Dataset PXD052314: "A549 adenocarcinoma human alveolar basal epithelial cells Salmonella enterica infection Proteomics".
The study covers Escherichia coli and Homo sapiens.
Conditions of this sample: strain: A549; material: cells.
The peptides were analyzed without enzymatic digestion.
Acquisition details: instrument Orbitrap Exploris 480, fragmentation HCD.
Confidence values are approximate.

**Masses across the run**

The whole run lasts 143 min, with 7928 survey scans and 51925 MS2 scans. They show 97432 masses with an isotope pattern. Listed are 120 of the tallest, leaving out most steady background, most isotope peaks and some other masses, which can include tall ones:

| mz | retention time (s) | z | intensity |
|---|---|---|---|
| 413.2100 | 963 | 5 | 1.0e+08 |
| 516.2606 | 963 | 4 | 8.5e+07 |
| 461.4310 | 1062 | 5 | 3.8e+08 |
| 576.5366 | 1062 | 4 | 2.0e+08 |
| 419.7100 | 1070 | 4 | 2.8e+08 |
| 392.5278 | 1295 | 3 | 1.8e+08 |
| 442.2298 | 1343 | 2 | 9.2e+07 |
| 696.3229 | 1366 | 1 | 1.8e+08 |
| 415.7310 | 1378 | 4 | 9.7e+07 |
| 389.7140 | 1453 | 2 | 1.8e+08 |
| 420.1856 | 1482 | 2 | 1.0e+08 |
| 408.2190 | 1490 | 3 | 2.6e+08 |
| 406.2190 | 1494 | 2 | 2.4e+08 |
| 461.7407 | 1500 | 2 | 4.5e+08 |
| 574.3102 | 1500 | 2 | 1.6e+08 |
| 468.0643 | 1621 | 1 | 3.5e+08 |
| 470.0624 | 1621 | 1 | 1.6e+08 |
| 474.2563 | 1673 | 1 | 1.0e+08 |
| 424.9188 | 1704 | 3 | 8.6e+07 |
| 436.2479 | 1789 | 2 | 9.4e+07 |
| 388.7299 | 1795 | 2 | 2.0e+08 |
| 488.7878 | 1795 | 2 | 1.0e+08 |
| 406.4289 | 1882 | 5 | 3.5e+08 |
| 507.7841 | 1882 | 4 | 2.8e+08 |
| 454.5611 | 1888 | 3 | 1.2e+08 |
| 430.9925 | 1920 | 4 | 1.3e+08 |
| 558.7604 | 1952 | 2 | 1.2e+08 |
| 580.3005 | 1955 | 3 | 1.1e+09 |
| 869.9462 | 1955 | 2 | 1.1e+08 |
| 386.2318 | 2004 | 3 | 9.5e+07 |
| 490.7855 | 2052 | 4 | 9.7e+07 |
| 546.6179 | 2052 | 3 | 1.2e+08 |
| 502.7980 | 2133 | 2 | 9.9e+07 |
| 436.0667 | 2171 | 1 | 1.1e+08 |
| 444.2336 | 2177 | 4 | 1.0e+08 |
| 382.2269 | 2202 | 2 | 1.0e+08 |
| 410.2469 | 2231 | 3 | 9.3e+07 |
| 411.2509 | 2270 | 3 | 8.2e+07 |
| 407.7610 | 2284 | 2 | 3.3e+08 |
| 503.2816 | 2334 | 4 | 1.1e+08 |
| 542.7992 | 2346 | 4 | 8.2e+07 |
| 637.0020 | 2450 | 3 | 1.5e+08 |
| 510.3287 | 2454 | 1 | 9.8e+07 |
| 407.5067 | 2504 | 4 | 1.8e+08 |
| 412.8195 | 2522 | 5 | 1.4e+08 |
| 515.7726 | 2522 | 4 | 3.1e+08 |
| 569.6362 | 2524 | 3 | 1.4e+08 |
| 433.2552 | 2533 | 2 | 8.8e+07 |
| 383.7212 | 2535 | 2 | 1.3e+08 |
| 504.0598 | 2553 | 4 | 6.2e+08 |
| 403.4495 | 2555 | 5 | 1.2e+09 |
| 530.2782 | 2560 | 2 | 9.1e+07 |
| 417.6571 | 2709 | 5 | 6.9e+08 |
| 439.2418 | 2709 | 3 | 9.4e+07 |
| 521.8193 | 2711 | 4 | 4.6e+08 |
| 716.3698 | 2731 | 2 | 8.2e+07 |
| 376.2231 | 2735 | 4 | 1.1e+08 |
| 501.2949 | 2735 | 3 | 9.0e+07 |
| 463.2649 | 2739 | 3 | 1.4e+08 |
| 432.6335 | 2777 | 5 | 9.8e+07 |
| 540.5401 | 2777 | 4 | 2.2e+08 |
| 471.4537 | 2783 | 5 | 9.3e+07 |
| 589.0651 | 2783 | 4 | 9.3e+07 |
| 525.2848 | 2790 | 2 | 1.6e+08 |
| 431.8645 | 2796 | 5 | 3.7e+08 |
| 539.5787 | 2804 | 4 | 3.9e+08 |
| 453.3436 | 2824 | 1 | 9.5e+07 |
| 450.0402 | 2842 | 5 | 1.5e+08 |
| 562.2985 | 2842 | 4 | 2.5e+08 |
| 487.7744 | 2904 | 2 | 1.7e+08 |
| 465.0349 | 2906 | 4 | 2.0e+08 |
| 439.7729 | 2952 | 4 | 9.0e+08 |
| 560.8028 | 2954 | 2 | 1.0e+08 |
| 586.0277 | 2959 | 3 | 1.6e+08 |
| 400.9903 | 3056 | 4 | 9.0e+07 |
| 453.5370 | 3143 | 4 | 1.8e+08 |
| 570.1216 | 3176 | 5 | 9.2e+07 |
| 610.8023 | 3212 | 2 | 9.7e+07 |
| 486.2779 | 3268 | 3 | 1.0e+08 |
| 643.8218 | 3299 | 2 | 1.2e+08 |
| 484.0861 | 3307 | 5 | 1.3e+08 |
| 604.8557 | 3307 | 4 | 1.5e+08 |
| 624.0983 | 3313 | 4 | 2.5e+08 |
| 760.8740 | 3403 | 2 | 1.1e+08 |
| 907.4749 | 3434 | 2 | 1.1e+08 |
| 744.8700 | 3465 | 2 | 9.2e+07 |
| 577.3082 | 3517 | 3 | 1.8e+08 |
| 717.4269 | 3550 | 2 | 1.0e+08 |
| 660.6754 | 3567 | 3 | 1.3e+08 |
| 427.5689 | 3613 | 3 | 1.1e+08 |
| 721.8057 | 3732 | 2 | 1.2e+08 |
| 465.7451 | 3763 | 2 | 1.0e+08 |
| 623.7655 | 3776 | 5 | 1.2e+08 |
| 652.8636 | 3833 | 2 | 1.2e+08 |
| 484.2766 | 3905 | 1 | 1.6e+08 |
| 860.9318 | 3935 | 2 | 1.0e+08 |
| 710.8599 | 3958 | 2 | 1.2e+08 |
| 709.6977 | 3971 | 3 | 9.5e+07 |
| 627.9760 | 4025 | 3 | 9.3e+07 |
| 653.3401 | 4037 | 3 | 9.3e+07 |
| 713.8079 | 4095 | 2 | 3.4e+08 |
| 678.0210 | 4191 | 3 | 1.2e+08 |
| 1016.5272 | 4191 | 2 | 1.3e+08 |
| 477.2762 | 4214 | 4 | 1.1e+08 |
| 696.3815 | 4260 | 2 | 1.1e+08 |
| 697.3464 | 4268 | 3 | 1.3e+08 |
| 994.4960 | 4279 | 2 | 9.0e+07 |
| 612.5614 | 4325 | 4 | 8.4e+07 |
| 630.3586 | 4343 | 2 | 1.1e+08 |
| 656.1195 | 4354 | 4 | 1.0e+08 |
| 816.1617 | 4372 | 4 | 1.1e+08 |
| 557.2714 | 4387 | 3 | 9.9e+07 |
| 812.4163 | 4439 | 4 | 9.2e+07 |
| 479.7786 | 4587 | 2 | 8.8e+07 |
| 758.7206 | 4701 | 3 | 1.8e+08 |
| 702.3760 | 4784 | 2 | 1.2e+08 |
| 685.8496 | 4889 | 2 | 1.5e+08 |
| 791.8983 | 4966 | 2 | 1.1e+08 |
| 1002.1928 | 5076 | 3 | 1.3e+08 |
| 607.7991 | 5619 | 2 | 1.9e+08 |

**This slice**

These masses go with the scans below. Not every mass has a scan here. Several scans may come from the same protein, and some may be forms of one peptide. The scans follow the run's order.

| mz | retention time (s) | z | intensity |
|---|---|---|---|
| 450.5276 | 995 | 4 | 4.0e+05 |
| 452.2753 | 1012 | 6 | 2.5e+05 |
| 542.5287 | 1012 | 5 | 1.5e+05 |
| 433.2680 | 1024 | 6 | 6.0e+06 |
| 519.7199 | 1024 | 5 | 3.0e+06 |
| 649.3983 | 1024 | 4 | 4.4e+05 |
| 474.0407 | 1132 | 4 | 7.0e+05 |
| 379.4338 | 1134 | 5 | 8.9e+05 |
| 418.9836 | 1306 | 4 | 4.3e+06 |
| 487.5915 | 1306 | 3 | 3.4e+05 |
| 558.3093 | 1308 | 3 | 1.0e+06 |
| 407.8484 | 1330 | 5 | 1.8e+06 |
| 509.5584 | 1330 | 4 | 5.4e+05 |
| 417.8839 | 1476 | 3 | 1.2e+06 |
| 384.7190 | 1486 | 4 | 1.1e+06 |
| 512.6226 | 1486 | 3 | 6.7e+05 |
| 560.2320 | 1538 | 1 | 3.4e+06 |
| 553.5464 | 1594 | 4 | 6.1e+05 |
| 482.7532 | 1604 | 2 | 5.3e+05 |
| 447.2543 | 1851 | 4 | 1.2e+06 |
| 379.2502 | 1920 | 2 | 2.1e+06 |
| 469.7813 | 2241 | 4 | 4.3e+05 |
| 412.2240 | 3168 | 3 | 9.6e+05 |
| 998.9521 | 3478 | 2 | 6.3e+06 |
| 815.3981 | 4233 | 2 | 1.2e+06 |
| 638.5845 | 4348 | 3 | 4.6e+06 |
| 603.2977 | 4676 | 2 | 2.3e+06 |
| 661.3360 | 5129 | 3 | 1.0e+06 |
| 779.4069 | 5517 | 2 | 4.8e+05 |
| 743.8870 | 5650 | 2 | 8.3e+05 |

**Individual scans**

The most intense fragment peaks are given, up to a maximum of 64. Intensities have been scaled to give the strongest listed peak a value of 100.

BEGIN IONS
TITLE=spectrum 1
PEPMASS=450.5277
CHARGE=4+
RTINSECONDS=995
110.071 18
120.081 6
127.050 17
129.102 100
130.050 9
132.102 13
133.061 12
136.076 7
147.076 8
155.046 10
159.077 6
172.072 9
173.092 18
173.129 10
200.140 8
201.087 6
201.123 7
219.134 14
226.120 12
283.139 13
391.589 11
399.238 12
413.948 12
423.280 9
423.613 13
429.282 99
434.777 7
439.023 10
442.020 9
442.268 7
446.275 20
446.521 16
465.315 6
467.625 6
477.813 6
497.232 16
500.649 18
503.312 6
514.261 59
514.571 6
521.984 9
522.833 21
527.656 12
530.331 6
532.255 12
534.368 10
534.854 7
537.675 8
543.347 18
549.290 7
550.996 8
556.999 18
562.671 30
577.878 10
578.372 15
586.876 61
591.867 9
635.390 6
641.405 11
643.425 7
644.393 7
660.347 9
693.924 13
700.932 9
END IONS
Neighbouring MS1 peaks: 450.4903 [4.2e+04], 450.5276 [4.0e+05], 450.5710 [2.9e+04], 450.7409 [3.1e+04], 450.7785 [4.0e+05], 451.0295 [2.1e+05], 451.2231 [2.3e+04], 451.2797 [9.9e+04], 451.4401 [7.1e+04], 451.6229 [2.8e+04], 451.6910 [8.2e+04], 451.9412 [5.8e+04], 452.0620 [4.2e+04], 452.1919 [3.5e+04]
Proposed sequence: GNKVDIKDRKVKAKSI
Probability: 0.99
Lower-ranked matches: n/a
Peak labels: 429.282: y11^3, 586.876: y10^2, 514.261: b5, 522.833: y9^2, 446.275: p-NH3^4, 543.347: y14^3, 500.649: y13^3, 497.232: b5-NH3, 578.372: y10-NH3^2, 219.134: y2, 132.102: y1, 283.139: b3-NH3, 527.656: b14^3, 399.238: b4, 391.589: y10^3, 577.878: y10-H2O^2, 155.046: b2-NH3, 700.932: y12^2, 172.072: b2, 200.140: KA internal, 643.425: y11^2, 201.123: y2-H2O, 465.315: y8^2, 467.625: y12^3

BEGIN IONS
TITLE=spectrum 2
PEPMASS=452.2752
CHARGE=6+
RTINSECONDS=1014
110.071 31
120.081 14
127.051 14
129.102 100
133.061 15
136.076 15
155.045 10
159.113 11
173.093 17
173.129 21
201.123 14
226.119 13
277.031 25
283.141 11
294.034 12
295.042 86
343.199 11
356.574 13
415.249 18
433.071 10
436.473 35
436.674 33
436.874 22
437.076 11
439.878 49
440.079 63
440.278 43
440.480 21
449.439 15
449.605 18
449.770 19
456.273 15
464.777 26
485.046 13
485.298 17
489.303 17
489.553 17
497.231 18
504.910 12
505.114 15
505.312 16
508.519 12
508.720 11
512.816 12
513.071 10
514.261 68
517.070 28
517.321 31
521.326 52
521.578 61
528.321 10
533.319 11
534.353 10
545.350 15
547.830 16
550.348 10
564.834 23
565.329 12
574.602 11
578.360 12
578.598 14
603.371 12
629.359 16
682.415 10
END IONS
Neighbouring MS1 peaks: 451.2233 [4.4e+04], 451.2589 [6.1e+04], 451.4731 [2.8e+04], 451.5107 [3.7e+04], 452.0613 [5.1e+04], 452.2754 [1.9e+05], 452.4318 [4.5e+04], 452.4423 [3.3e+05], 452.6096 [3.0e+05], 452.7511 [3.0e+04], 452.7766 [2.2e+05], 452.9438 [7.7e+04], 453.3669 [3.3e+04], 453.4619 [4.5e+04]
Proposed sequence: GNKVDIKDRKVKAKSIVFHRKKN
Probability: 0.90
Lower-ranked matches: n/a
Peak labels: 514.261: b5, 521.326: y8^2, 110.071: imm(H), 464.777: y7^2, 564.834: y9^2, 449.770: p-NH3^6 2nd isotope, 449.605: p-NH3^6 isotope, 415.249: y6^2, 497.231: b5-NH3, 449.439: p-NH3^6, 133.061: y1, 545.350: y4, 456.273: y7-NH3^2, 120.081: imm(F), 512.816: y8-NH3^2, 343.199: KVD internal, 283.141: b3-NH3, 528.321: y4-NH3, 682.415: y5, 155.045: b2-NH3

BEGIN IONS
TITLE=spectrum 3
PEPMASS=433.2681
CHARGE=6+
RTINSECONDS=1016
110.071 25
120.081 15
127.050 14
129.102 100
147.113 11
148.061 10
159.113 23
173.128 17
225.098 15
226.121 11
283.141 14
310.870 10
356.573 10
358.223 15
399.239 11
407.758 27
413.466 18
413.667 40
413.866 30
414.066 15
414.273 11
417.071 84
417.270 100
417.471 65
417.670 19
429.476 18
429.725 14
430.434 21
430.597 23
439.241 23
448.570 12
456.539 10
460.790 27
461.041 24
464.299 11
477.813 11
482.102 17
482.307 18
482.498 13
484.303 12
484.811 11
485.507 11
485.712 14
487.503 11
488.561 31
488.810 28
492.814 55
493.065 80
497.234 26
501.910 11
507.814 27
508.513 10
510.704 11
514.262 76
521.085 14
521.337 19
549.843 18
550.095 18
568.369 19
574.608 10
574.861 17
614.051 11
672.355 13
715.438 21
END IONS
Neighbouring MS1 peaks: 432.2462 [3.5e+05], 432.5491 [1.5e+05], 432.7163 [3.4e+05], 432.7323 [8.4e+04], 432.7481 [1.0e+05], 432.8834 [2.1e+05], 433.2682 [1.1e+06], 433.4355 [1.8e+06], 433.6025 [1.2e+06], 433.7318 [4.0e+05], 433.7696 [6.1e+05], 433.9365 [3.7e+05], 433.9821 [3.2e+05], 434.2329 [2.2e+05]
Against scan 2, the neutral mass is about 114.04 Da lighter. Recurring here: that scan's b5. Moved by the same mass, divided by the ion's charge: scan 2's y5 to 568.369 (y4 here), y6^2 to 358.223 (y5^2 here), y7^2 to 407.758 (y6^2 here), y8^2 to 464.299 (y7^2 here), y9^2 to 507.814 (y8^2 here).
Proposed sequence: GNKVDIKDRKVKAKSIVFHRKK
Probability: 0.90
Lower-ranked matches: n/a
Peak labels: 129.102: y1-H2O, 514.262: b5, 407.758: y6^2, 507.814: y8^2, 497.234: b5-NH3, 110.071: imm(H), 430.597: p-NH3^6 isotope, 715.438: y5, 430.434: p-NH3^6, 568.369: y4, 120.081: imm(F), 358.223: y5^2, 283.141: b3-NH3, 614.051: y15^3, 399.239: b4, 464.299: y7^2, 147.113: y1

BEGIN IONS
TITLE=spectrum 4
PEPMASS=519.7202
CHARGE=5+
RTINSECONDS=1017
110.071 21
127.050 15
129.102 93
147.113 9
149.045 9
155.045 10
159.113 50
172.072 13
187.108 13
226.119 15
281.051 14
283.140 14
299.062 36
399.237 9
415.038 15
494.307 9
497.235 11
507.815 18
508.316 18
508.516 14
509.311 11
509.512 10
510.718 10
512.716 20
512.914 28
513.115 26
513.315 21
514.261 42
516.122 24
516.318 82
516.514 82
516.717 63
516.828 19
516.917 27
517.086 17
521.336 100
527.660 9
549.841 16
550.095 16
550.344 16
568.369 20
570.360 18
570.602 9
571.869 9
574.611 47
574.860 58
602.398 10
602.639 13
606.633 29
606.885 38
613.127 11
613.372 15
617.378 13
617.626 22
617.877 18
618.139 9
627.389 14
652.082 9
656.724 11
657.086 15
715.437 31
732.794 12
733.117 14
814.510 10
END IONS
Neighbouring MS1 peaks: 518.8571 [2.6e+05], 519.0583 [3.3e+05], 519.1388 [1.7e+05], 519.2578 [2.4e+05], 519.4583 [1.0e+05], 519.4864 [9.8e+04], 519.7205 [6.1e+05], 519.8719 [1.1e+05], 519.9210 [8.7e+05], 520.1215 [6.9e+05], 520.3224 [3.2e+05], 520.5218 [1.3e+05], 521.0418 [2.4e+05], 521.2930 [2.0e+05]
The same neutral mass as scan 3, at another charge and at about the same time. Recurring here: that scan's b4, b5, y1, y4, y5 and y8^2.
Proposed sequence: GNKVDIKDRKVKAKSIVFHRKK
Probability: 0.90
Lower-ranked matches: n/a
Peak labels: 129.102: y1-H2O, 516.318: p-NH3^5, 514.261: b5, 715.437: y5, 516.122: p-H2O^5, 110.071: imm(H), 513.315: IKDR internal, 568.369: y4, 508.316: y21^5, 507.815: y8^2, 508.516: y21^5 isotope, 283.140: b3-NH3, 627.389: b17^3, 172.072: b2, 732.794: y18^3, 497.235: b5-NH3, 155.045: b2-NH3, 814.510: y6, 399.237: b4, 571.869: y9^2, 527.660: b14^3, 147.113: y1

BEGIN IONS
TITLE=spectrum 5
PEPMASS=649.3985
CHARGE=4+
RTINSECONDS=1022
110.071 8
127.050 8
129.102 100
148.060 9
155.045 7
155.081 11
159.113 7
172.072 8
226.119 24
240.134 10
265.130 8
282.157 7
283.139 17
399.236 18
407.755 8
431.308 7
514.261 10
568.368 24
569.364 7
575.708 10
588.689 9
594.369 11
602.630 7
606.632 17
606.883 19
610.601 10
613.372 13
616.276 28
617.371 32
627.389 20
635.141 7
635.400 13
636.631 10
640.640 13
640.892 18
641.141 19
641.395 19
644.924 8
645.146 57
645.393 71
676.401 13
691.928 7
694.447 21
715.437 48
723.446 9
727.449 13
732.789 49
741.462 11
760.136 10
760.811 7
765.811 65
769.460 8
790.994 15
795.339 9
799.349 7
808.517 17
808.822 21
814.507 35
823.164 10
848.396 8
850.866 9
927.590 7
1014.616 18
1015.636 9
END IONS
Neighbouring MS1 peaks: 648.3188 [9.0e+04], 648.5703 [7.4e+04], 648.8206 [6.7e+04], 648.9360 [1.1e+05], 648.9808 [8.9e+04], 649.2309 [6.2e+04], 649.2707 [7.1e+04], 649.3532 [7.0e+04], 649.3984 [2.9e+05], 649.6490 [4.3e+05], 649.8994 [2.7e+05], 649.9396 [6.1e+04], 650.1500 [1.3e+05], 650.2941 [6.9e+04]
Same neutral mass as scan 3, at another charge and at about the same time. Recurring here: that scan's b4, b5, y4, y5 and y6^2.
Proposed sequence: GNKVDIKDRKVKAKSIVFHRKK
Probability: 0.99
Lower-ranked matches: n/a
Peak labels: 129.102: y1-H2O, 645.393: p-NH3^4 isotope, 765.811: y19^3, 645.146: p-NH3^4, 732.789: y18^3, 715.437: y5, 814.507: y6, 568.368: y4, 694.447: y17^3, 627.389: b17^3, 606.883: y20^4 isotope, 1014.616: y8, 399.236: b4, 808.517: y20^3, 606.632: y20^4, 283.139: b3-NH3, 790.994: b14^2, 676.401: b18^3, 594.369: b16^3, 575.708: y14^3, 514.261: b5, 172.072: b2, 110.071: imm(H), 407.755: y6^2, 282.157: b3-H2O, 927.590: y7, 431.308: y3, 635.141: y21^4, 155.045: b2-NH3

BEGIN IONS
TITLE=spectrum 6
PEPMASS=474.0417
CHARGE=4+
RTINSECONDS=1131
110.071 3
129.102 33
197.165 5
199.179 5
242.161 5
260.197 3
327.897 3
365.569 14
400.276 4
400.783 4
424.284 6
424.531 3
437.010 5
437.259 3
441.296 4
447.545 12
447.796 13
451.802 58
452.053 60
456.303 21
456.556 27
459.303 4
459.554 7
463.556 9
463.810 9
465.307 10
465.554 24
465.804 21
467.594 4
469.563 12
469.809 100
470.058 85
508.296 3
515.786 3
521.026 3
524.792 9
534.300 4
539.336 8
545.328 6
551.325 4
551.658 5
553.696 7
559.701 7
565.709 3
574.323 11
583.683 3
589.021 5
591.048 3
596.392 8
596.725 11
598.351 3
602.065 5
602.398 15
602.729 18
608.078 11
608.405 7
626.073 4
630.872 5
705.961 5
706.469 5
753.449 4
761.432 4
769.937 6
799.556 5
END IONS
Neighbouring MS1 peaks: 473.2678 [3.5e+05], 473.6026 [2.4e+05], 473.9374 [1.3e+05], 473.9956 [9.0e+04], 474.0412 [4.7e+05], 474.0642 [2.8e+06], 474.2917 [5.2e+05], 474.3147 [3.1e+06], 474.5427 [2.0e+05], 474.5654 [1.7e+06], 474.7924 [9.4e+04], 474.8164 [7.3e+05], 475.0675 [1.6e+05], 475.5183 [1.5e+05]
Proposed sequence: KIINTKKLSARDHQKL
Probability: 0.90
Lower-ranked matches: n/a
Peak labels: 769.937: y13^2, 545.328: b14^3, 589.021: y15^3, 551.658: y14^3 isotope, 761.432: y13-NH3^2, 534.300: y9^2, 551.325: y14^3, 753.449: b13^2, 508.296: y4-NH3, 598.351: y10^2, 260.197: y2, 110.071: imm(H)

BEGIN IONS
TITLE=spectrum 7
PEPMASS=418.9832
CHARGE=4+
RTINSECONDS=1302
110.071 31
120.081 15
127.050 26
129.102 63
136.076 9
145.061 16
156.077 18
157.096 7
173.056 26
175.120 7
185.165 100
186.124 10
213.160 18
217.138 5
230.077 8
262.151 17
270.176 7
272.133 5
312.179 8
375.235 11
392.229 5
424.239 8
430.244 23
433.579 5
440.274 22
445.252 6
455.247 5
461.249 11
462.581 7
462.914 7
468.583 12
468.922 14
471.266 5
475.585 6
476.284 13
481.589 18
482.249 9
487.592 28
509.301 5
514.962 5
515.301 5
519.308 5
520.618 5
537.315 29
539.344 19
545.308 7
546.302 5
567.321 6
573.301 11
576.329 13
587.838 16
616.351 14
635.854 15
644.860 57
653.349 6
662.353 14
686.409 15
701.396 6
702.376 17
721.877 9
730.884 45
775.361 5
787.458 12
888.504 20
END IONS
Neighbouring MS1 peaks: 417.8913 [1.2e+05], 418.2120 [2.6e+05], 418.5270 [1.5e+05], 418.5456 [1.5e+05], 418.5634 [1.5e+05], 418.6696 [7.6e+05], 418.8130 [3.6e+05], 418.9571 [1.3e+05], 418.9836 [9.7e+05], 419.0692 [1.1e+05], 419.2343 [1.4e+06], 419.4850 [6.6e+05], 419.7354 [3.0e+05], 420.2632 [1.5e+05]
Proposed sequence: LVGDGGTGKTTFVKRH
Probability: 0.99
Lower-ranked matches: n/a
Peak labels: 185.165: a2, 129.102: VG-CO internal, 644.860: y12^2, 730.884: y14^2, 110.071: imm(H), 537.315: y9^2, 487.592: y14^3, 173.056: GD internal, 430.244: y12^3, 440.274: y3, 888.504: y7, 539.344: y4, 156.077: y1, 213.160: b2, 702.376: y13^2, 145.061: GD-CO internal, 587.838: y10^2, 635.854: y12-H2O^2, 686.409: y5, 120.081: imm(F), 616.351: y11^2, 468.922: y13^3 isotope, 476.284: TFVK internal, 787.458: y6, 468.583: y13^3, 186.124: GK internal, 721.877: y14-H2O^2, 312.179: y2, 230.077: GDG internal, 157.096: VG internal, 270.176: y4^2, 520.618: y15^3, 392.229: y10^3

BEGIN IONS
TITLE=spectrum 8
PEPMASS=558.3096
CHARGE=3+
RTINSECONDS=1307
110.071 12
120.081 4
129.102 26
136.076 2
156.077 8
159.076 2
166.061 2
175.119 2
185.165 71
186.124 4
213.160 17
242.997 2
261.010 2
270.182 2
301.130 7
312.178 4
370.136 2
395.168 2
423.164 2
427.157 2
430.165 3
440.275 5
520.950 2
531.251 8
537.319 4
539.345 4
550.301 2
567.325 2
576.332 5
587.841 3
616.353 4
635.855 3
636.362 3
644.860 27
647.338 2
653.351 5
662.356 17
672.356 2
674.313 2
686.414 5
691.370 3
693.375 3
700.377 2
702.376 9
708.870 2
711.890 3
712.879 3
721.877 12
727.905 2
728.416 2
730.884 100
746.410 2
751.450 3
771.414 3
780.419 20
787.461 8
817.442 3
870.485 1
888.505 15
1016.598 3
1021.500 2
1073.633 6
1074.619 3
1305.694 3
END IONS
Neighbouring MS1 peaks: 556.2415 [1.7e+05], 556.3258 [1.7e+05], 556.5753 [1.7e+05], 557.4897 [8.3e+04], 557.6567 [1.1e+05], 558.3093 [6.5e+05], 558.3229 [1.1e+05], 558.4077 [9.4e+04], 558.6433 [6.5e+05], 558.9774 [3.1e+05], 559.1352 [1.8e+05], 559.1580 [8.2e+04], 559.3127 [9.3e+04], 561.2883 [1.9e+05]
The same neutral mass as scan 7, in a different charge state and at about the same time. Shared peaks include scan 7's y6, y7, y9^2, y10^2, y11^2, y12^2, y13^2 and y14^2.
Proposed sequence: LVGDGGTGKTTFVKRH
Probability: 0.99
Lower-ranked matches: n/a
Peak labels: 730.884: y14^2, 185.165: a2, 644.860: y12^2, 780.419: y15^2, 213.160: b2, 888.505: y7, 721.877: y14-H2O^2, 110.071: imm(H), 702.376: y13^2, 787.461: y6, 156.077: y1, 1073.633: y9, 440.275: y3, 686.414: y5, 616.353: y11^2, 539.345: y4, 120.081: imm(F), 537.319: y9^2, 312.178: y2, 186.124: GK internal, 587.841: y10^2, 771.414: y15-H2O^2, 636.362: y12-H2O^2 isotope, 635.855: y12-H2O^2, 693.375: y13-H2O^2, 1016.598: y8, 270.182: b3, 159.076: GT internal, 870.485: y7-H2O

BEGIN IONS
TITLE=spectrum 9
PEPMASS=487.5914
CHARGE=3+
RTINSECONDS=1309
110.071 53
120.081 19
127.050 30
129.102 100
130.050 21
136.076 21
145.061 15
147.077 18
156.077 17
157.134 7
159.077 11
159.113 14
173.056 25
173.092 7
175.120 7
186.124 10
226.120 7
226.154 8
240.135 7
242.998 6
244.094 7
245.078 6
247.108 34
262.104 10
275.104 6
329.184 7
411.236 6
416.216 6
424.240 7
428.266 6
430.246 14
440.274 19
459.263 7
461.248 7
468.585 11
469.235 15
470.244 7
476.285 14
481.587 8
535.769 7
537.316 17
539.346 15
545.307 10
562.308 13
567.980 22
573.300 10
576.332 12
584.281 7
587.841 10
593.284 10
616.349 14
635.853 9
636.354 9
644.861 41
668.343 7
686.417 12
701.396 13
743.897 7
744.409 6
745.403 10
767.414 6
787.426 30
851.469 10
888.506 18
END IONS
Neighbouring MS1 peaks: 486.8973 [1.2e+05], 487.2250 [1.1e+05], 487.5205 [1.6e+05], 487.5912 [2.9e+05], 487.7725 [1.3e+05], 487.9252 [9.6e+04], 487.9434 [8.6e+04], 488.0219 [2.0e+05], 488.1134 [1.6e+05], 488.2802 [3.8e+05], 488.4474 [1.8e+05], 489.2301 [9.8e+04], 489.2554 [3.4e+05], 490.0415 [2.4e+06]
Against scan 7, the neutral mass is about 212.15 Da lighter. Shared peaks include that scan's y5, y7, y9^2, y10^2, y11^2, y12^2, y12^3 and y13^3.
Proposed sequence: GDGGTGKTTFVKRH
Probability: 0.99
Lower-ranked matches: n/a
Peak labels: 110.071: imm(H), 644.861: y12^2, 173.056: b2, 120.081: imm(F), 440.274: y3, 888.506: y7, 537.316: y9^2, 156.077: y1, 145.061: a2, 539.346: y4, 430.246: y12^3, 616.349: y11^2, 476.285: TFVK internal, 686.417: y5, 468.585: y13^3, 587.841: y10^2, 636.354: y12-NH3^2, 635.853: y12-H2O^2, 481.587: p-H2O^3, 411.236: y11^3

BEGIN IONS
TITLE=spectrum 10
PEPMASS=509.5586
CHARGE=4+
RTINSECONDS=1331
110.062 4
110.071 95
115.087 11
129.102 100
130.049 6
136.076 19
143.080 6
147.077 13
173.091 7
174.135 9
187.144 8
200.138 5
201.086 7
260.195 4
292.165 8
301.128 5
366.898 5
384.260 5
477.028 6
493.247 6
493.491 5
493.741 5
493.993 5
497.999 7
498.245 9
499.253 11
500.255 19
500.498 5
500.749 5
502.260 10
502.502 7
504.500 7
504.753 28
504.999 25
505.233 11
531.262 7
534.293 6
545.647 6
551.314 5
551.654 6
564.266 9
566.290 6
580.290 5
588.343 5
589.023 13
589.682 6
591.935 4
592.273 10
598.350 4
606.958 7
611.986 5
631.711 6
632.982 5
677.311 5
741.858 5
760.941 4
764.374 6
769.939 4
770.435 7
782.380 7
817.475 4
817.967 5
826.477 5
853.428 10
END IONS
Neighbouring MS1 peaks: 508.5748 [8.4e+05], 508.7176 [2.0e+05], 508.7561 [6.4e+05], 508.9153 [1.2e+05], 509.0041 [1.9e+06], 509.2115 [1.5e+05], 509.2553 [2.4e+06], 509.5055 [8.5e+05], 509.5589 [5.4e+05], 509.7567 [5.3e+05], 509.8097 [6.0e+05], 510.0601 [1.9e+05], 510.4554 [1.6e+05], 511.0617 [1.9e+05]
Against scan 6, this peptide measures about 142.07 Da heavier. The peaks in common include that scan's y2, y9^2, y10^2, y13^2, y14^3 and y15^3.
Proposed sequence: AAKIINTKKLSARDHQKL
Probability: 0.90
Lower-ranked matches: n/a
Peak labels: 110.071: imm(H), 589.023: y15^3, 115.087: a2, 770.435: y13^2 isotope, 631.711: y16^3, 534.293: y9^2, 551.654: y14^3 isotope, 143.080: b2, 551.314: y14^3, 817.967: y14-NH3^2, 826.477: y14^2, 384.260: b4, 598.350: y10^2, 260.195: y2, 817.475: y14-H2O^2, 769.939: y13^2, 760.941: y13-H2O^2

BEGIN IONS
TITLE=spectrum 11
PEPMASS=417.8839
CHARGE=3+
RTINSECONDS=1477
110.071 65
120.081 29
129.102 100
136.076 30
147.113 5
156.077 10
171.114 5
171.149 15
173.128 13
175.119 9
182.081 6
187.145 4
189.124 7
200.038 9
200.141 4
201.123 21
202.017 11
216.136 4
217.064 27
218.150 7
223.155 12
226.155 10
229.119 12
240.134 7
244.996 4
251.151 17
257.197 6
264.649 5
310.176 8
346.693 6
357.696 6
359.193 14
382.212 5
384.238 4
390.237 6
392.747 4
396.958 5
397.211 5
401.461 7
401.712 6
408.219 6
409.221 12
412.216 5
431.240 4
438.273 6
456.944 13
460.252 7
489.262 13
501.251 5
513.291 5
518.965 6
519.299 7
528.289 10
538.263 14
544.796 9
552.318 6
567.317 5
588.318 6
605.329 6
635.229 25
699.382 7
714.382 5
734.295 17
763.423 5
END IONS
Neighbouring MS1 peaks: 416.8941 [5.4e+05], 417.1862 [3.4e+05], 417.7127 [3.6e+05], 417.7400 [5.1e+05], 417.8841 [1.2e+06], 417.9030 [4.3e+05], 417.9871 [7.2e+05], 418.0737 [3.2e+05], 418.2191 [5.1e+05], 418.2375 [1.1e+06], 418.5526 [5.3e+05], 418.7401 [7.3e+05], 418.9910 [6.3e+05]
Proposed sequence: HLTGEFEKKY
Probability: 0.99
Lower-ranked matches: n/a
Peak labels: 110.071: imm(H), 136.076: imm(Y), 120.081: imm(F), 251.151: b2, 538.263: b5, 409.221: b4, 223.155: a2, 310.176: y2, 182.081: y1, 357.696: y5^2, 438.273: y3, 714.382: y5, 567.317: y4, 412.216: p-NH3^3, 501.251: y8^2

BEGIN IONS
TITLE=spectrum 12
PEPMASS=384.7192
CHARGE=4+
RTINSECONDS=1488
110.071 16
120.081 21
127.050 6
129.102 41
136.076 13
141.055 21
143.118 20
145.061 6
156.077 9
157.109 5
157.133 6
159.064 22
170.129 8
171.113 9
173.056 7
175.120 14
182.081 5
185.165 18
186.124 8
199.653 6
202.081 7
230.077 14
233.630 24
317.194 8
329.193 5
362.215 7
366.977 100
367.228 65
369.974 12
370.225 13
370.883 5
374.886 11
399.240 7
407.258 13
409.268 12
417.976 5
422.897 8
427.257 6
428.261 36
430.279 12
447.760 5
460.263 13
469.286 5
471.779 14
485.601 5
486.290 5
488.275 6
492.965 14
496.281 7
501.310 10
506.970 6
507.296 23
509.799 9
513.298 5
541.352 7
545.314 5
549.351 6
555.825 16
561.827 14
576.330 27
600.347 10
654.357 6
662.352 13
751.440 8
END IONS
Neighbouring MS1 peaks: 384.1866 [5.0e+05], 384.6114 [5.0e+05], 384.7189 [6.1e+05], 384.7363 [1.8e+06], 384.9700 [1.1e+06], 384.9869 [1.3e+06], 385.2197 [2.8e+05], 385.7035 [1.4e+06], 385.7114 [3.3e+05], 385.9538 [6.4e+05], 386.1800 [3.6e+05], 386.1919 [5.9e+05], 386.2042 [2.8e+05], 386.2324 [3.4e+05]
Relative to scan 7, the neutral mass is about 137.06 Da lighter. Moved by the same mass, divided by the ion's charge: that scan's y2 to 175.120 (y1 here), y5 to 549.351 (y4 here), y7 to 751.440 (y6 here), y12^2 to 576.330 (y11^2 here), y13^3 to 422.897 (y12^3 here).
Proposed sequence: LVGDGGTGKTTFVKR
Probability: 0.90
Lower-ranked matches: n/a
Peak labels: 576.330: y11^2, 120.081: imm(F), 185.165: a2, 175.120: y1, 230.077: GDG internal, 662.352: y13^2, 422.897: y12^3, 317.194: y5-NH3^2, 751.440: y6, 549.351: y4, 157.109: y1-H2O

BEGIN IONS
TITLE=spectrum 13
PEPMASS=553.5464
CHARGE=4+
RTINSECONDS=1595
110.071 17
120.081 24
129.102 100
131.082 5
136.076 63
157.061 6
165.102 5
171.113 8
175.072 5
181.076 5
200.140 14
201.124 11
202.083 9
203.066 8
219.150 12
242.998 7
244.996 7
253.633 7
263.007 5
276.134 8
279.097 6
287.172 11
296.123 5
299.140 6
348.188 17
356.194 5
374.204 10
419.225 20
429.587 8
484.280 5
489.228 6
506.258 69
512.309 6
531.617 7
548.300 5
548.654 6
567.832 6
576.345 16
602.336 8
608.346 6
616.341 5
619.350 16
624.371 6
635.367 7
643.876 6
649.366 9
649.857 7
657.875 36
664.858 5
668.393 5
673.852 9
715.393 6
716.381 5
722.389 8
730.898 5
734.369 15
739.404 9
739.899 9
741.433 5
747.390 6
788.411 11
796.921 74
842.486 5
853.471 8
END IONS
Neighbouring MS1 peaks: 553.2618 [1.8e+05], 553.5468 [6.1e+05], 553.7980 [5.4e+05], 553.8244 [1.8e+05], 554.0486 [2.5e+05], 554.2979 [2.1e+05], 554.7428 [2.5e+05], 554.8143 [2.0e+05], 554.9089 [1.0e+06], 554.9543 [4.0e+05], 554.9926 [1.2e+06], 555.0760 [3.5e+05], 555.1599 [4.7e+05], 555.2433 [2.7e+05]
Proposed sequence: VFHRKKNLQYYDISAKSN
Probability: 0.99
Lower-ranked matches: n/a
Peak labels: 796.921: b12^2, 506.258: y5, 136.076: imm(Y), 657.875: b10^2, 120.081: imm(F), 419.225: y4, 348.188: y3, 110.071: imm(H), 576.345: b9^2, 734.369: y7, 200.140: AK internal, 219.150: a2, 788.411: b12-NH3^2, 201.124: IS internal, 287.172: SAK internal, 374.204: SAKS internal, 649.366: b10-NH3^2, 202.083: y2-H2O, 739.404: b11^2, 853.471: b13^2, 203.066: y2-NH3, 531.617: b12^3, 253.633: y5^2, 489.228: y5-NH3, 567.832: b9-NH3^2, 279.097: YD internal, 730.898: b11-NH3^2, 356.194: NLQ internal, 668.393: b5

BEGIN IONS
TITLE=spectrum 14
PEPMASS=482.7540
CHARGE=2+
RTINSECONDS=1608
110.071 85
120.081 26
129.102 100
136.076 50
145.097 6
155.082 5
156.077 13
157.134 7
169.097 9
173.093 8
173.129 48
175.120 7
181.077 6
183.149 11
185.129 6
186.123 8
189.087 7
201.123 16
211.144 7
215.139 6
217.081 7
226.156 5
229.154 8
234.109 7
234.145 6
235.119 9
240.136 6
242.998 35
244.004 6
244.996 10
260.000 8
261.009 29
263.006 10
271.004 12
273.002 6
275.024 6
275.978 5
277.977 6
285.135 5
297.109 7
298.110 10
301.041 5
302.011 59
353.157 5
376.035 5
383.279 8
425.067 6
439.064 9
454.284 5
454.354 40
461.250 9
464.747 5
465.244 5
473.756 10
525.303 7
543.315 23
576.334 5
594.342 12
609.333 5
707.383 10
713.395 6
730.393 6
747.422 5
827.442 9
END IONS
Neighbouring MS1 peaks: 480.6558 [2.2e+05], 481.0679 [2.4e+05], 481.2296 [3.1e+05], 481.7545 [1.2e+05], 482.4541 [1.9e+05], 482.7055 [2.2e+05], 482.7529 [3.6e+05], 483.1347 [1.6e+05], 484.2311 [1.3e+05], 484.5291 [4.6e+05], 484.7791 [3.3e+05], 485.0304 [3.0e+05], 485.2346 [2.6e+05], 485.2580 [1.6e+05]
Proposed sequence: HPLVFHTN
Probability: 0.95
Lower-ranked matches: n/a
Peak labels: 110.071: imm(H), 120.081: imm(F), 594.342: b5, 235.119: b2, 827.442: y7, 217.081: y2-NH3, 234.109: y2, 713.395: b6-H2O, 730.393: y6, 353.157: y3-H2O, 576.334: b5-H2O

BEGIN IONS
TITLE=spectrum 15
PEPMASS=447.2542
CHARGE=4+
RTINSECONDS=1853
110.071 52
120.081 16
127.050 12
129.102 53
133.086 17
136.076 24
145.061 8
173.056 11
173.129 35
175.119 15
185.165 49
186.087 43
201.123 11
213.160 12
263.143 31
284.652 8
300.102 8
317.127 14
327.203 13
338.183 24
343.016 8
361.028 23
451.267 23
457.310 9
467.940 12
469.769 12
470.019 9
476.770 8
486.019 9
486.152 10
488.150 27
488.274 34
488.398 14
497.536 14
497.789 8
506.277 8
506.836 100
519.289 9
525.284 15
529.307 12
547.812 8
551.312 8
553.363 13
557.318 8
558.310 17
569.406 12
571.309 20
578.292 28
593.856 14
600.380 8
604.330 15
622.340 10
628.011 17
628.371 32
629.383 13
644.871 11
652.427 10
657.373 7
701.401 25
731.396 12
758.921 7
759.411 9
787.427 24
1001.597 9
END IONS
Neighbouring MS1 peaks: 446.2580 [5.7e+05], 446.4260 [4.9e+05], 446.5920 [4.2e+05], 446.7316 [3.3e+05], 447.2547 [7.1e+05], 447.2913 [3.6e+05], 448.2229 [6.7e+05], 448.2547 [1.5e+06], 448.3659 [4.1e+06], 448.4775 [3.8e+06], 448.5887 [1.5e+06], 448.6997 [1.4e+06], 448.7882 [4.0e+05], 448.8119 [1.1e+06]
Against scan 8, the neutral mass is about 113.08 Da heavier. The peaks in common include that scan's b2. Moved by the same mass, divided by the ion's charge: scan 8's y3 to 553.363 (y4 here), y4 to 652.427 (y5 here), y7 to 1001.597 (y8 here), y9^2 to 593.856 (y10^2 here), y12^2 to 701.401 (y13^2 here).
Proposed sequence: LVGDGGTGKTTFVKRHL
Probability: 0.99
Lower-ranked matches: n/a
Peak labels: 110.071: imm(H), 185.165: a2, 701.401: y13^2, 787.427: y15^2, 558.310: y16^3, 120.081: imm(F), 525.284: y15^3, 593.856: y10^2, 553.363: y4, 213.160: b2, 467.940: y13^3, 652.427: y5, 1001.597: y8, 759.411: b15^2, 506.277: y14^3, 758.921: y14^2

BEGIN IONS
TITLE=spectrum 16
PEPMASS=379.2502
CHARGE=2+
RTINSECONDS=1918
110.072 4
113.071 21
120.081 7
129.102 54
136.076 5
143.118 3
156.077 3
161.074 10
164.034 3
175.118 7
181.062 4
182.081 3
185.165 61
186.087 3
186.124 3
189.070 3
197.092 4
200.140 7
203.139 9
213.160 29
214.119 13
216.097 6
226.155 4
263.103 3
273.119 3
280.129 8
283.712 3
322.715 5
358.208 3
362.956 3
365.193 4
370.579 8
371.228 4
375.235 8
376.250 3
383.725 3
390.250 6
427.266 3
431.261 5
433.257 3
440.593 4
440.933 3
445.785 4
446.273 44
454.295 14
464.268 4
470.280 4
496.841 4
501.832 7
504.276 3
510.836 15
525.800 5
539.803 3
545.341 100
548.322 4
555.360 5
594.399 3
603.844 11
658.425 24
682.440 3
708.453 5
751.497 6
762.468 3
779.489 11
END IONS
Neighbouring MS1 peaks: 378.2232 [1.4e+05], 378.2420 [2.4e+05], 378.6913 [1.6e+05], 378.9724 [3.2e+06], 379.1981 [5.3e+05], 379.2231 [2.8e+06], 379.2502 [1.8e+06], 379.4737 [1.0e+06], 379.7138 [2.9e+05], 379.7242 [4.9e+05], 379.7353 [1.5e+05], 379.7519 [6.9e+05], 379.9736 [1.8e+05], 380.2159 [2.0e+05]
Proposed sequence: VLVATVR
Probability: 0.90
Lower-ranked matches: n/a
Peak labels: 545.341: y5, 185.165: a2, 446.273: y4, 213.160: b2, 658.425: y6, 375.235: y3, 175.118: y1, 371.228: VATV internal, 358.208: y3-NH3

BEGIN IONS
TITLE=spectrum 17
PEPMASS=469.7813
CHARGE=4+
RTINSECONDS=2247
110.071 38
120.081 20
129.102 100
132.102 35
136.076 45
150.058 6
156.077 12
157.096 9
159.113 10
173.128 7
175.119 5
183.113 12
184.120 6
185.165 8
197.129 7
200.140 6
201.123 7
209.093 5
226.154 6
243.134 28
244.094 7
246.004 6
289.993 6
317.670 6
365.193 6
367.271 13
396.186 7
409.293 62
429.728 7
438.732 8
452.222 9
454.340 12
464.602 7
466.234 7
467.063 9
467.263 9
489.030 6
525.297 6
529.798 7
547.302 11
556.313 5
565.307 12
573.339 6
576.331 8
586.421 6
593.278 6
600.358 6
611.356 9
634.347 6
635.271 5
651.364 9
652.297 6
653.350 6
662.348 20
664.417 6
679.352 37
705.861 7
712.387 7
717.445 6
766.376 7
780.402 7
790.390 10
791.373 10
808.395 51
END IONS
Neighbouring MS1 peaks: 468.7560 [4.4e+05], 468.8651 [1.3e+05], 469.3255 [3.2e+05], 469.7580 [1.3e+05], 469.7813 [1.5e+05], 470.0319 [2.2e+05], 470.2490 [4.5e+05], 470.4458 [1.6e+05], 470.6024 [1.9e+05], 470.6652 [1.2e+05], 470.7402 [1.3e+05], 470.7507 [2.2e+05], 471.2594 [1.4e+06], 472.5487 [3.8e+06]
Against scan 12, the neutral mass is about 340.25 Da heavier. Shared peaks include scan 12's y1, y11^2 and y13^2.
Proposed sequence: KLVLVGDGGTGKTTFVKR
Probability: 0.90
Lower-ranked matches: n/a
Peak labels: 120.081: imm(F), 662.348: y13^2, 454.340: b4, 576.331: y11^2, 525.297: b16^3, 653.350: y13-H2O^2, 175.119: y1

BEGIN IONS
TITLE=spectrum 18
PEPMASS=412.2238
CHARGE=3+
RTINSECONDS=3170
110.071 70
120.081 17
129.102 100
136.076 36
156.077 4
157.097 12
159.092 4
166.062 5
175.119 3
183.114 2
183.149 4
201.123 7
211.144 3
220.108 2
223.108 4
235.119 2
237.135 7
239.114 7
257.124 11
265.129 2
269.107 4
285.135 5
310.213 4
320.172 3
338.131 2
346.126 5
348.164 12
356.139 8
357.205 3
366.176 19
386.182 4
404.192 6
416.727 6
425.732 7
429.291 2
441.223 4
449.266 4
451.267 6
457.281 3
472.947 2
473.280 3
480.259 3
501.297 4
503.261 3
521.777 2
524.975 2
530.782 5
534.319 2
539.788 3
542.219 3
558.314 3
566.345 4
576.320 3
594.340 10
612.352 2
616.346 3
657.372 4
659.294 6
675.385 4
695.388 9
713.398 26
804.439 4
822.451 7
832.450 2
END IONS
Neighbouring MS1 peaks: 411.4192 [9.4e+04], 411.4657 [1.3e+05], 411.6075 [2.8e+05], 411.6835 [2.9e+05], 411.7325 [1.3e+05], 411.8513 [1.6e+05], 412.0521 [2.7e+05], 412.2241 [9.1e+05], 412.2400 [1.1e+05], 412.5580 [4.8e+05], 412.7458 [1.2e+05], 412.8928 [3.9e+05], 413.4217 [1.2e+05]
Proposed sequence: GVEVHPLVFHT
Probability: 0.99
Lower-ranked matches: n/a
Peak labels: 129.102: a2, 110.071: imm(H), 713.398: y6, 366.176: EVH internal, 120.081: imm(F), 348.164: EVH-H2O internal, 157.097: b2, 257.124: y2, 594.340: PLVFH internal, 695.388: y6-H2O, 237.135: VH internal, 239.114: y2-H2O, 425.732: y7^2, 404.192: y3, 416.727: y7-H2O^2, 530.782: y9-H2O^2, 285.135: FH internal, 310.213: PLV internal, 386.182: y3-H2O, 183.149: PL-CO internal, 211.144: PL internal, 457.281: PLVF internal, 503.261: y4, 357.205: y6^2, 539.788: y9^2, 616.346: y5, 235.119: HP internal, 832.450: y7-H2O

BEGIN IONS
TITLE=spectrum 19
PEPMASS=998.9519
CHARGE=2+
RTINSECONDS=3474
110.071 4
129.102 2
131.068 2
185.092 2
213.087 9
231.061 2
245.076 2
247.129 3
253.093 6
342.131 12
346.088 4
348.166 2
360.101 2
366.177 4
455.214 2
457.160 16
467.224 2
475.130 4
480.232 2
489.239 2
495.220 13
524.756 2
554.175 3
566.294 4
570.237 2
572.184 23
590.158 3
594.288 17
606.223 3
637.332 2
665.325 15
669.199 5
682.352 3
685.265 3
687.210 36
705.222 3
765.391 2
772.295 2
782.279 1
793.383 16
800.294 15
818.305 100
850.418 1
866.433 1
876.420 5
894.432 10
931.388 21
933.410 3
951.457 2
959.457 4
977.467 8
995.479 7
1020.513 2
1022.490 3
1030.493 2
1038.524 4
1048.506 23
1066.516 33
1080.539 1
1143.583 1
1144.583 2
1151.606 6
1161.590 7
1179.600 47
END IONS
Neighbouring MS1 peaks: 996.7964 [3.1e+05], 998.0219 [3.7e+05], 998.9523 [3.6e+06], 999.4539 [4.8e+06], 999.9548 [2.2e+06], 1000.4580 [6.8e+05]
Proposed sequence: HDLEVAQTTALPDEDDDL
Probability: 0.99
Lower-ranked matches: n/a
Peak labels: 818.305: y7, 1179.600: b11, 687.210: PDEDDD internal, 1066.516: b10, 572.184: PDEDD internal, 1048.506: b10-H2O, 931.388: y8, 594.288: b5, 793.383: b7, 665.325: b6, 800.294: y7-H2O, 495.220: b4, 342.131: PDE internal, 894.432: b8, 213.087: PD internal, 977.467: b9-H2O, 1161.590: b11-H2O, 995.479: b9, 1151.606: a11, 253.093: b2, 876.420: b8-H2O, 110.071: imm(H), 475.130: DEDD internal, 1038.524: a10, 346.088: DDD internal, 366.177: b3, 566.294: a5, 247.129: y2, 933.410: b17^2, 606.223: y5, 245.076: DE internal, 231.061: DD internal, 185.092: PD-CO internal, 360.101: DED internal, 765.391: a7, 348.166: b3-H2O, 524.756: b10-H2O^2, 455.214: LPDE internal, 637.332: a6, 467.224: a4, 489.239: b9-H2O^2, 866.433: a8

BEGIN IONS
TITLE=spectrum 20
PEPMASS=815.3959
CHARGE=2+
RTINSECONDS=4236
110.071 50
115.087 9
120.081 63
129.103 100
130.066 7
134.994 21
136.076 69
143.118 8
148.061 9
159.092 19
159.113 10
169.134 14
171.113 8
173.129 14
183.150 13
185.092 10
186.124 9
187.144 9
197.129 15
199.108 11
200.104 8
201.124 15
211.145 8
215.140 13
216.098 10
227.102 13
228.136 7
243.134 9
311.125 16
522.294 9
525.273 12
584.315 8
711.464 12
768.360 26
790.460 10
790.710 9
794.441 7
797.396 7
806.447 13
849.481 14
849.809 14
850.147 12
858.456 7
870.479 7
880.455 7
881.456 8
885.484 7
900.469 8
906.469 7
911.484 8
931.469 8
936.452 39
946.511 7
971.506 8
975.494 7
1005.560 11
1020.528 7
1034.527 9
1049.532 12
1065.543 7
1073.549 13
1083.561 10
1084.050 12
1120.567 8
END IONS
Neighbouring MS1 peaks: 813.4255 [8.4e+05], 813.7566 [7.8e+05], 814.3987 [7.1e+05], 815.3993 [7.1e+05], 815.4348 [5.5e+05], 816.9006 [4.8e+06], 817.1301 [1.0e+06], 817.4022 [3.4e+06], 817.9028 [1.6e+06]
Proposed sequence: PPEVVMDPALAAQYE
Probability: 0.95
Lower-ranked matches: n/a
Peak labels: 136.076: imm(Y), 936.452: b9, 768.360: b7, 311.125: y2, 1049.532: b10, 148.061: y1, 522.294: b5, 1120.567: b11

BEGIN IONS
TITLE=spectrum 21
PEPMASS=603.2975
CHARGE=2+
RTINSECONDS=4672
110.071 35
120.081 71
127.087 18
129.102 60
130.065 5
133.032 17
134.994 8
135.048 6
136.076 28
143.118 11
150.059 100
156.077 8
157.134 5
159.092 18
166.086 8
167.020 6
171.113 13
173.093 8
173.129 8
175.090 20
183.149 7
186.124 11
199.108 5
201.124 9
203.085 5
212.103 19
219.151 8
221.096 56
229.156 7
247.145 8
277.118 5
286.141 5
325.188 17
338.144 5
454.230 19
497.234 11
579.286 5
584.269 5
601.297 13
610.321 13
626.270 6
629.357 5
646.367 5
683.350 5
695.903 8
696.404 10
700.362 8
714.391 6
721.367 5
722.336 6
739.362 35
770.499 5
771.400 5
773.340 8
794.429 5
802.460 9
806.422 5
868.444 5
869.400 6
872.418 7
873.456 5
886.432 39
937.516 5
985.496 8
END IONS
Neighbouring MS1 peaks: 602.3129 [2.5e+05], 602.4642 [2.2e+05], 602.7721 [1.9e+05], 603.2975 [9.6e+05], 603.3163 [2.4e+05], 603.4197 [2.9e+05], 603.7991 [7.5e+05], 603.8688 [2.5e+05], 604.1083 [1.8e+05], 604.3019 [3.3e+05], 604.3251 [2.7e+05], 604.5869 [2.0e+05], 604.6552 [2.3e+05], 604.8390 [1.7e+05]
Proposed sequence: IGDPNLEFVAM
Probability: 0.99
Lower-ranked matches: n/a
Peak labels: 150.059: y1, 120.081: imm(F), 221.096: y2, 886.432: b8, 739.362: b7, 454.230: PNLE internal, 212.103: PN internal, 325.188: PNL internal, 601.297: PNLEF internal, 171.113: b2, 610.321: b6, 143.118: a2, 497.234: b5, 985.496: b9, 247.145: FV internal, 219.151: FV-CO internal, 869.400: b8-NH3, 722.336: b7-NH3, 203.085: y2-H2O, 277.118: EF internal, 286.141: b3

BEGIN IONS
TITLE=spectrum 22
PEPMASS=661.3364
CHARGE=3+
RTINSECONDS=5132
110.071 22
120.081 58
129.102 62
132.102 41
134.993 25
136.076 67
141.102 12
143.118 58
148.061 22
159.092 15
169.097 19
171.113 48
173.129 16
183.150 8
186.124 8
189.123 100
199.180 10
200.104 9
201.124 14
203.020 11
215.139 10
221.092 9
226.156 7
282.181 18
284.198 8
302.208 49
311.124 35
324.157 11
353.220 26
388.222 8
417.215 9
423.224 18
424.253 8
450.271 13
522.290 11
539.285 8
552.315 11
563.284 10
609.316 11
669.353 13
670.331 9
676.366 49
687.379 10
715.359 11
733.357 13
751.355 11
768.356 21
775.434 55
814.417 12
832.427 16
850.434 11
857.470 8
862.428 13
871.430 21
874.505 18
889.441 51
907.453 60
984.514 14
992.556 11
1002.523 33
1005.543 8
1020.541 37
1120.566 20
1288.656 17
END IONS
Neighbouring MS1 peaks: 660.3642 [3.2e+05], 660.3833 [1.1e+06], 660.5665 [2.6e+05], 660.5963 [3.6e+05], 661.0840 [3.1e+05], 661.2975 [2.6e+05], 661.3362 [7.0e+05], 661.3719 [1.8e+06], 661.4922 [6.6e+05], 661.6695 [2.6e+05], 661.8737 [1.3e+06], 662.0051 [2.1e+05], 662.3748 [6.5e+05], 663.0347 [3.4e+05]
Compared with scan 20, this peptide measures about 352.21 Da heavier. Shared peaks include that scan's y1 and y2. Shifted by that mass: that scan's b5 to 874.505 (b9 here), b7 to 1120.566 (b11 here), b9 to 1288.656 (b13 here).
Proposed sequence: PALAPPEVVMDPALAAQYE
Probability: 0.99
Lower-ranked matches: n/a
Peak labels: 136.076: imm(Y), 775.434: b8, 676.366: b7, 311.124: y2, 353.220: b4, 148.061: y1, 1120.566: b11, 169.097: b2, 874.505: b9, 282.181: b3, 423.224: PPEV internal, 1288.656: b13, 862.428: y8, 450.271: b5, 141.102: a2, 522.290: PPEVV internal, 324.157: PPE internal, 552.315: PALAAQ internal, 1005.543: b10, 424.253: PALAA internal

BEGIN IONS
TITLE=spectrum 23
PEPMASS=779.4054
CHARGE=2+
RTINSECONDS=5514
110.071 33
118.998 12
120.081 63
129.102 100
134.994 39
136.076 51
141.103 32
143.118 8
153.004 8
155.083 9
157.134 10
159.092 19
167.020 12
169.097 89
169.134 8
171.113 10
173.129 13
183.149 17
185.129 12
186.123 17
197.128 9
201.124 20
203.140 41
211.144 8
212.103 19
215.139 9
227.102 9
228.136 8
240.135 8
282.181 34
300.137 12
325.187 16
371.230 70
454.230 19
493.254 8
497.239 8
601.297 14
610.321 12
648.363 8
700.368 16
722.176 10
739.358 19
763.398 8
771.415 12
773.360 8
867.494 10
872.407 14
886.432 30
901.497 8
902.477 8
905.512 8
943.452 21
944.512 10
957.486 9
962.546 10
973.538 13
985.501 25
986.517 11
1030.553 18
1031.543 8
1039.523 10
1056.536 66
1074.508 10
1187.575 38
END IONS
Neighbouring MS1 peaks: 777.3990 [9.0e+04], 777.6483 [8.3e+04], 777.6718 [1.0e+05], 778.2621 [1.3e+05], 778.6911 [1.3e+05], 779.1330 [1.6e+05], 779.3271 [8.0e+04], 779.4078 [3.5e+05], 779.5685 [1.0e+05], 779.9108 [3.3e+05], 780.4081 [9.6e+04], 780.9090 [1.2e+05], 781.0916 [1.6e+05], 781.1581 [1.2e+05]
Relative to scan 21, this peptide measures about 352.22 Da heavier. The peaks in common include that scan's b2, b5, b6, b7, b8 and b9.
Proposed sequence: IGDPNLEFVAMPALA
Probability: 0.99
Lower-ranked matches: n/a
Peak labels: 371.230: y4, 1056.536: b10, 120.081: imm(F), 203.140: y2, 1187.575: b11, 282.181: PAL internal, 886.432: b8, 985.501: b9, 739.358: b7, 454.230: PNLE internal, 700.368: PNLEFV internal, 325.187: PNL internal, 601.297: PNLEF internal, 610.321: b6, 185.129: y2-H2O, 300.137: AMP internal, 171.113: b2, 497.239: b5, 143.118: a2

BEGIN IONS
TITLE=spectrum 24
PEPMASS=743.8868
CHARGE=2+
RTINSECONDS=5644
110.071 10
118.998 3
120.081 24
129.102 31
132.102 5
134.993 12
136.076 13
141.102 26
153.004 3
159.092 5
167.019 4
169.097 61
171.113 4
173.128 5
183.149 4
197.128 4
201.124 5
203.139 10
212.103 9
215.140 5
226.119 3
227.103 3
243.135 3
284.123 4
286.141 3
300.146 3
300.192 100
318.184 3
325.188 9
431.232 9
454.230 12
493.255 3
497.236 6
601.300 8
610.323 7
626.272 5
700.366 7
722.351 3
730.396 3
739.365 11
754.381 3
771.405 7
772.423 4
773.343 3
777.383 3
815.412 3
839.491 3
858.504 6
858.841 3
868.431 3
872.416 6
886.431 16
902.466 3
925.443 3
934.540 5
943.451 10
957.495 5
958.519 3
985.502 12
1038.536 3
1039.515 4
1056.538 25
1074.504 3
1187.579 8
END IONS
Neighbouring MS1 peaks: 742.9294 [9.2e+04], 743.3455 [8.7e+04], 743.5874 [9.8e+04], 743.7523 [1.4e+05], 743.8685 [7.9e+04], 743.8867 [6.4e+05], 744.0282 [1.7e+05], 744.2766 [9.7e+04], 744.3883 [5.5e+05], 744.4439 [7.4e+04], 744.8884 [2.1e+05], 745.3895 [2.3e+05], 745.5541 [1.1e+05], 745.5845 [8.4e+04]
Compared with scan 23, this peptide measures about 71.04 Da lighter. Recurring here: scan 23's b2, b5, b6, b7, b8, b9, b10 and b11. Shifted by that mass: scan 23's y2 to 132.102 (y1 here), y4 to 300.192 (y3 here).
Proposed sequence: IGDPNLEFVAMPAL
Probability: 0.99
Lower-ranked matches: n/a
Peak labels: 300.192: y3, 169.097: PA internal, 141.102: PA-CO internal, 1056.538: b10, 120.081: imm(F), 886.431: b8, 985.502: b9, 454.230: PNLE internal, 739.365: b7, 203.139: y2, 212.103: PN internal, 431.232: y4, 325.188: PNL internal, 1187.579: b11, 601.300: PNLEF internal, 610.323: b6, 700.366: PNLEFV internal, 497.236: b5, 132.102: y1, 215.140: LE-CO internal, 1039.515: b10-NH3, 171.113: b2, 286.141: b3, 318.184: FVA internal, 243.135: LE internal, 1038.536: b10-H2O

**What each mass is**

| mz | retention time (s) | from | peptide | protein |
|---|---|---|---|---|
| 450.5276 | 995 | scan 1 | GNKVDIKDRKVKAKSI | RAN |
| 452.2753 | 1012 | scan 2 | GNKVDIKDRKVKAKSIVFHRKKN | RAN |
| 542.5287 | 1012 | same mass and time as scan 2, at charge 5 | GNKVDIKDRKVKAKSIVFHRKKN | RAN |
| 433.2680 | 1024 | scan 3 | GNKVDIKDRKVKAKSIVFHRKK | RAN |
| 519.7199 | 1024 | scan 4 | GNKVDIKDRKVKAKSIVFHRKK | RAN |
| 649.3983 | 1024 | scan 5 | GNKVDIKDRKVKAKSIVFHRKK | RAN |
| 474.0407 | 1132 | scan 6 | KIINTKKLSARDHQKL | CAMK2D (or a close relative) |
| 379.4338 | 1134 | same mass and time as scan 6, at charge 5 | KIINTKKLSARDHQKL | CAMK2D (or a close relative) |
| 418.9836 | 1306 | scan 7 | LVGDGGTGKTTFVKRH | RAN |
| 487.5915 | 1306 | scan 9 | GDGGTGKTTFVKRH | RAN |
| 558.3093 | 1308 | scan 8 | LVGDGGTGKTTFVKRH | RAN |
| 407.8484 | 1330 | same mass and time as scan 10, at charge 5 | AAKIINTKKLSARDHQKL | CAMK2D (or a close relative) |
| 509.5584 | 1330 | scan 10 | AAKIINTKKLSARDHQKL | CAMK2D (or a close relative) |
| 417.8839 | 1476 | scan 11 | HLTGEFEKKY | RAN |
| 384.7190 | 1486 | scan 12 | LVGDGGTGKTTFVKR | RAN |
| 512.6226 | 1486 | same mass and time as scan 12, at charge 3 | LVGDGGTGKTTFVKR | RAN |
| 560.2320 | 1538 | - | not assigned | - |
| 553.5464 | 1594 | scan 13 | VFHRKKNLQYYDISAKSN | RAN |
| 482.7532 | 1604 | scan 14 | HPLVFHTN | RAN |
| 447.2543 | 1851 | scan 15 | LVGDGGTGKTTFVKRHL | RAN |
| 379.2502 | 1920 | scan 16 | VLVATVR | - |
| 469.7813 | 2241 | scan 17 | KLVLVGDGGTGKTTFVKR | RAN |
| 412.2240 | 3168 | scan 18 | GVEVHPLVFHT | RAN |
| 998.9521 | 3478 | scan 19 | HDLEVAQTTALPDEDDDL | RAN |
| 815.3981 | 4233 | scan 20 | PPEVVMDPALAAQYE | RAN |
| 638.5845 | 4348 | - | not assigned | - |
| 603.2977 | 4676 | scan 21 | IGDPNLEFVAM | RAN |
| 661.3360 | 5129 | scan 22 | PALAPPEVVMDPALAAQYE | RAN |
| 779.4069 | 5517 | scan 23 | IGDPNLEFVAMPALA | RAN |
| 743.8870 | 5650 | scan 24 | IGDPNLEFVAMPAL | RAN |

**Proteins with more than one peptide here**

- Scans 1, 2, 3, 4, 5, 7, 8, 9, 11, 12, 13, 14, 15, 17, 18, 19, 20, 21, 22, 23 and 24: 18 peptides of GTP-binding nuclear protein Ran (RAN, P62826). These scans cover residues 12-39, 44-55, 121-154 and 169-216 of its 216 residues.
- Scans 6 and 10: 2 peptides of Calcium/calmodulin-dependent protein kinase type II subunit delta (CAMK2D, Q13557). These scans cover residues 41-58 of its 499 residues. Each could also come from a close relative.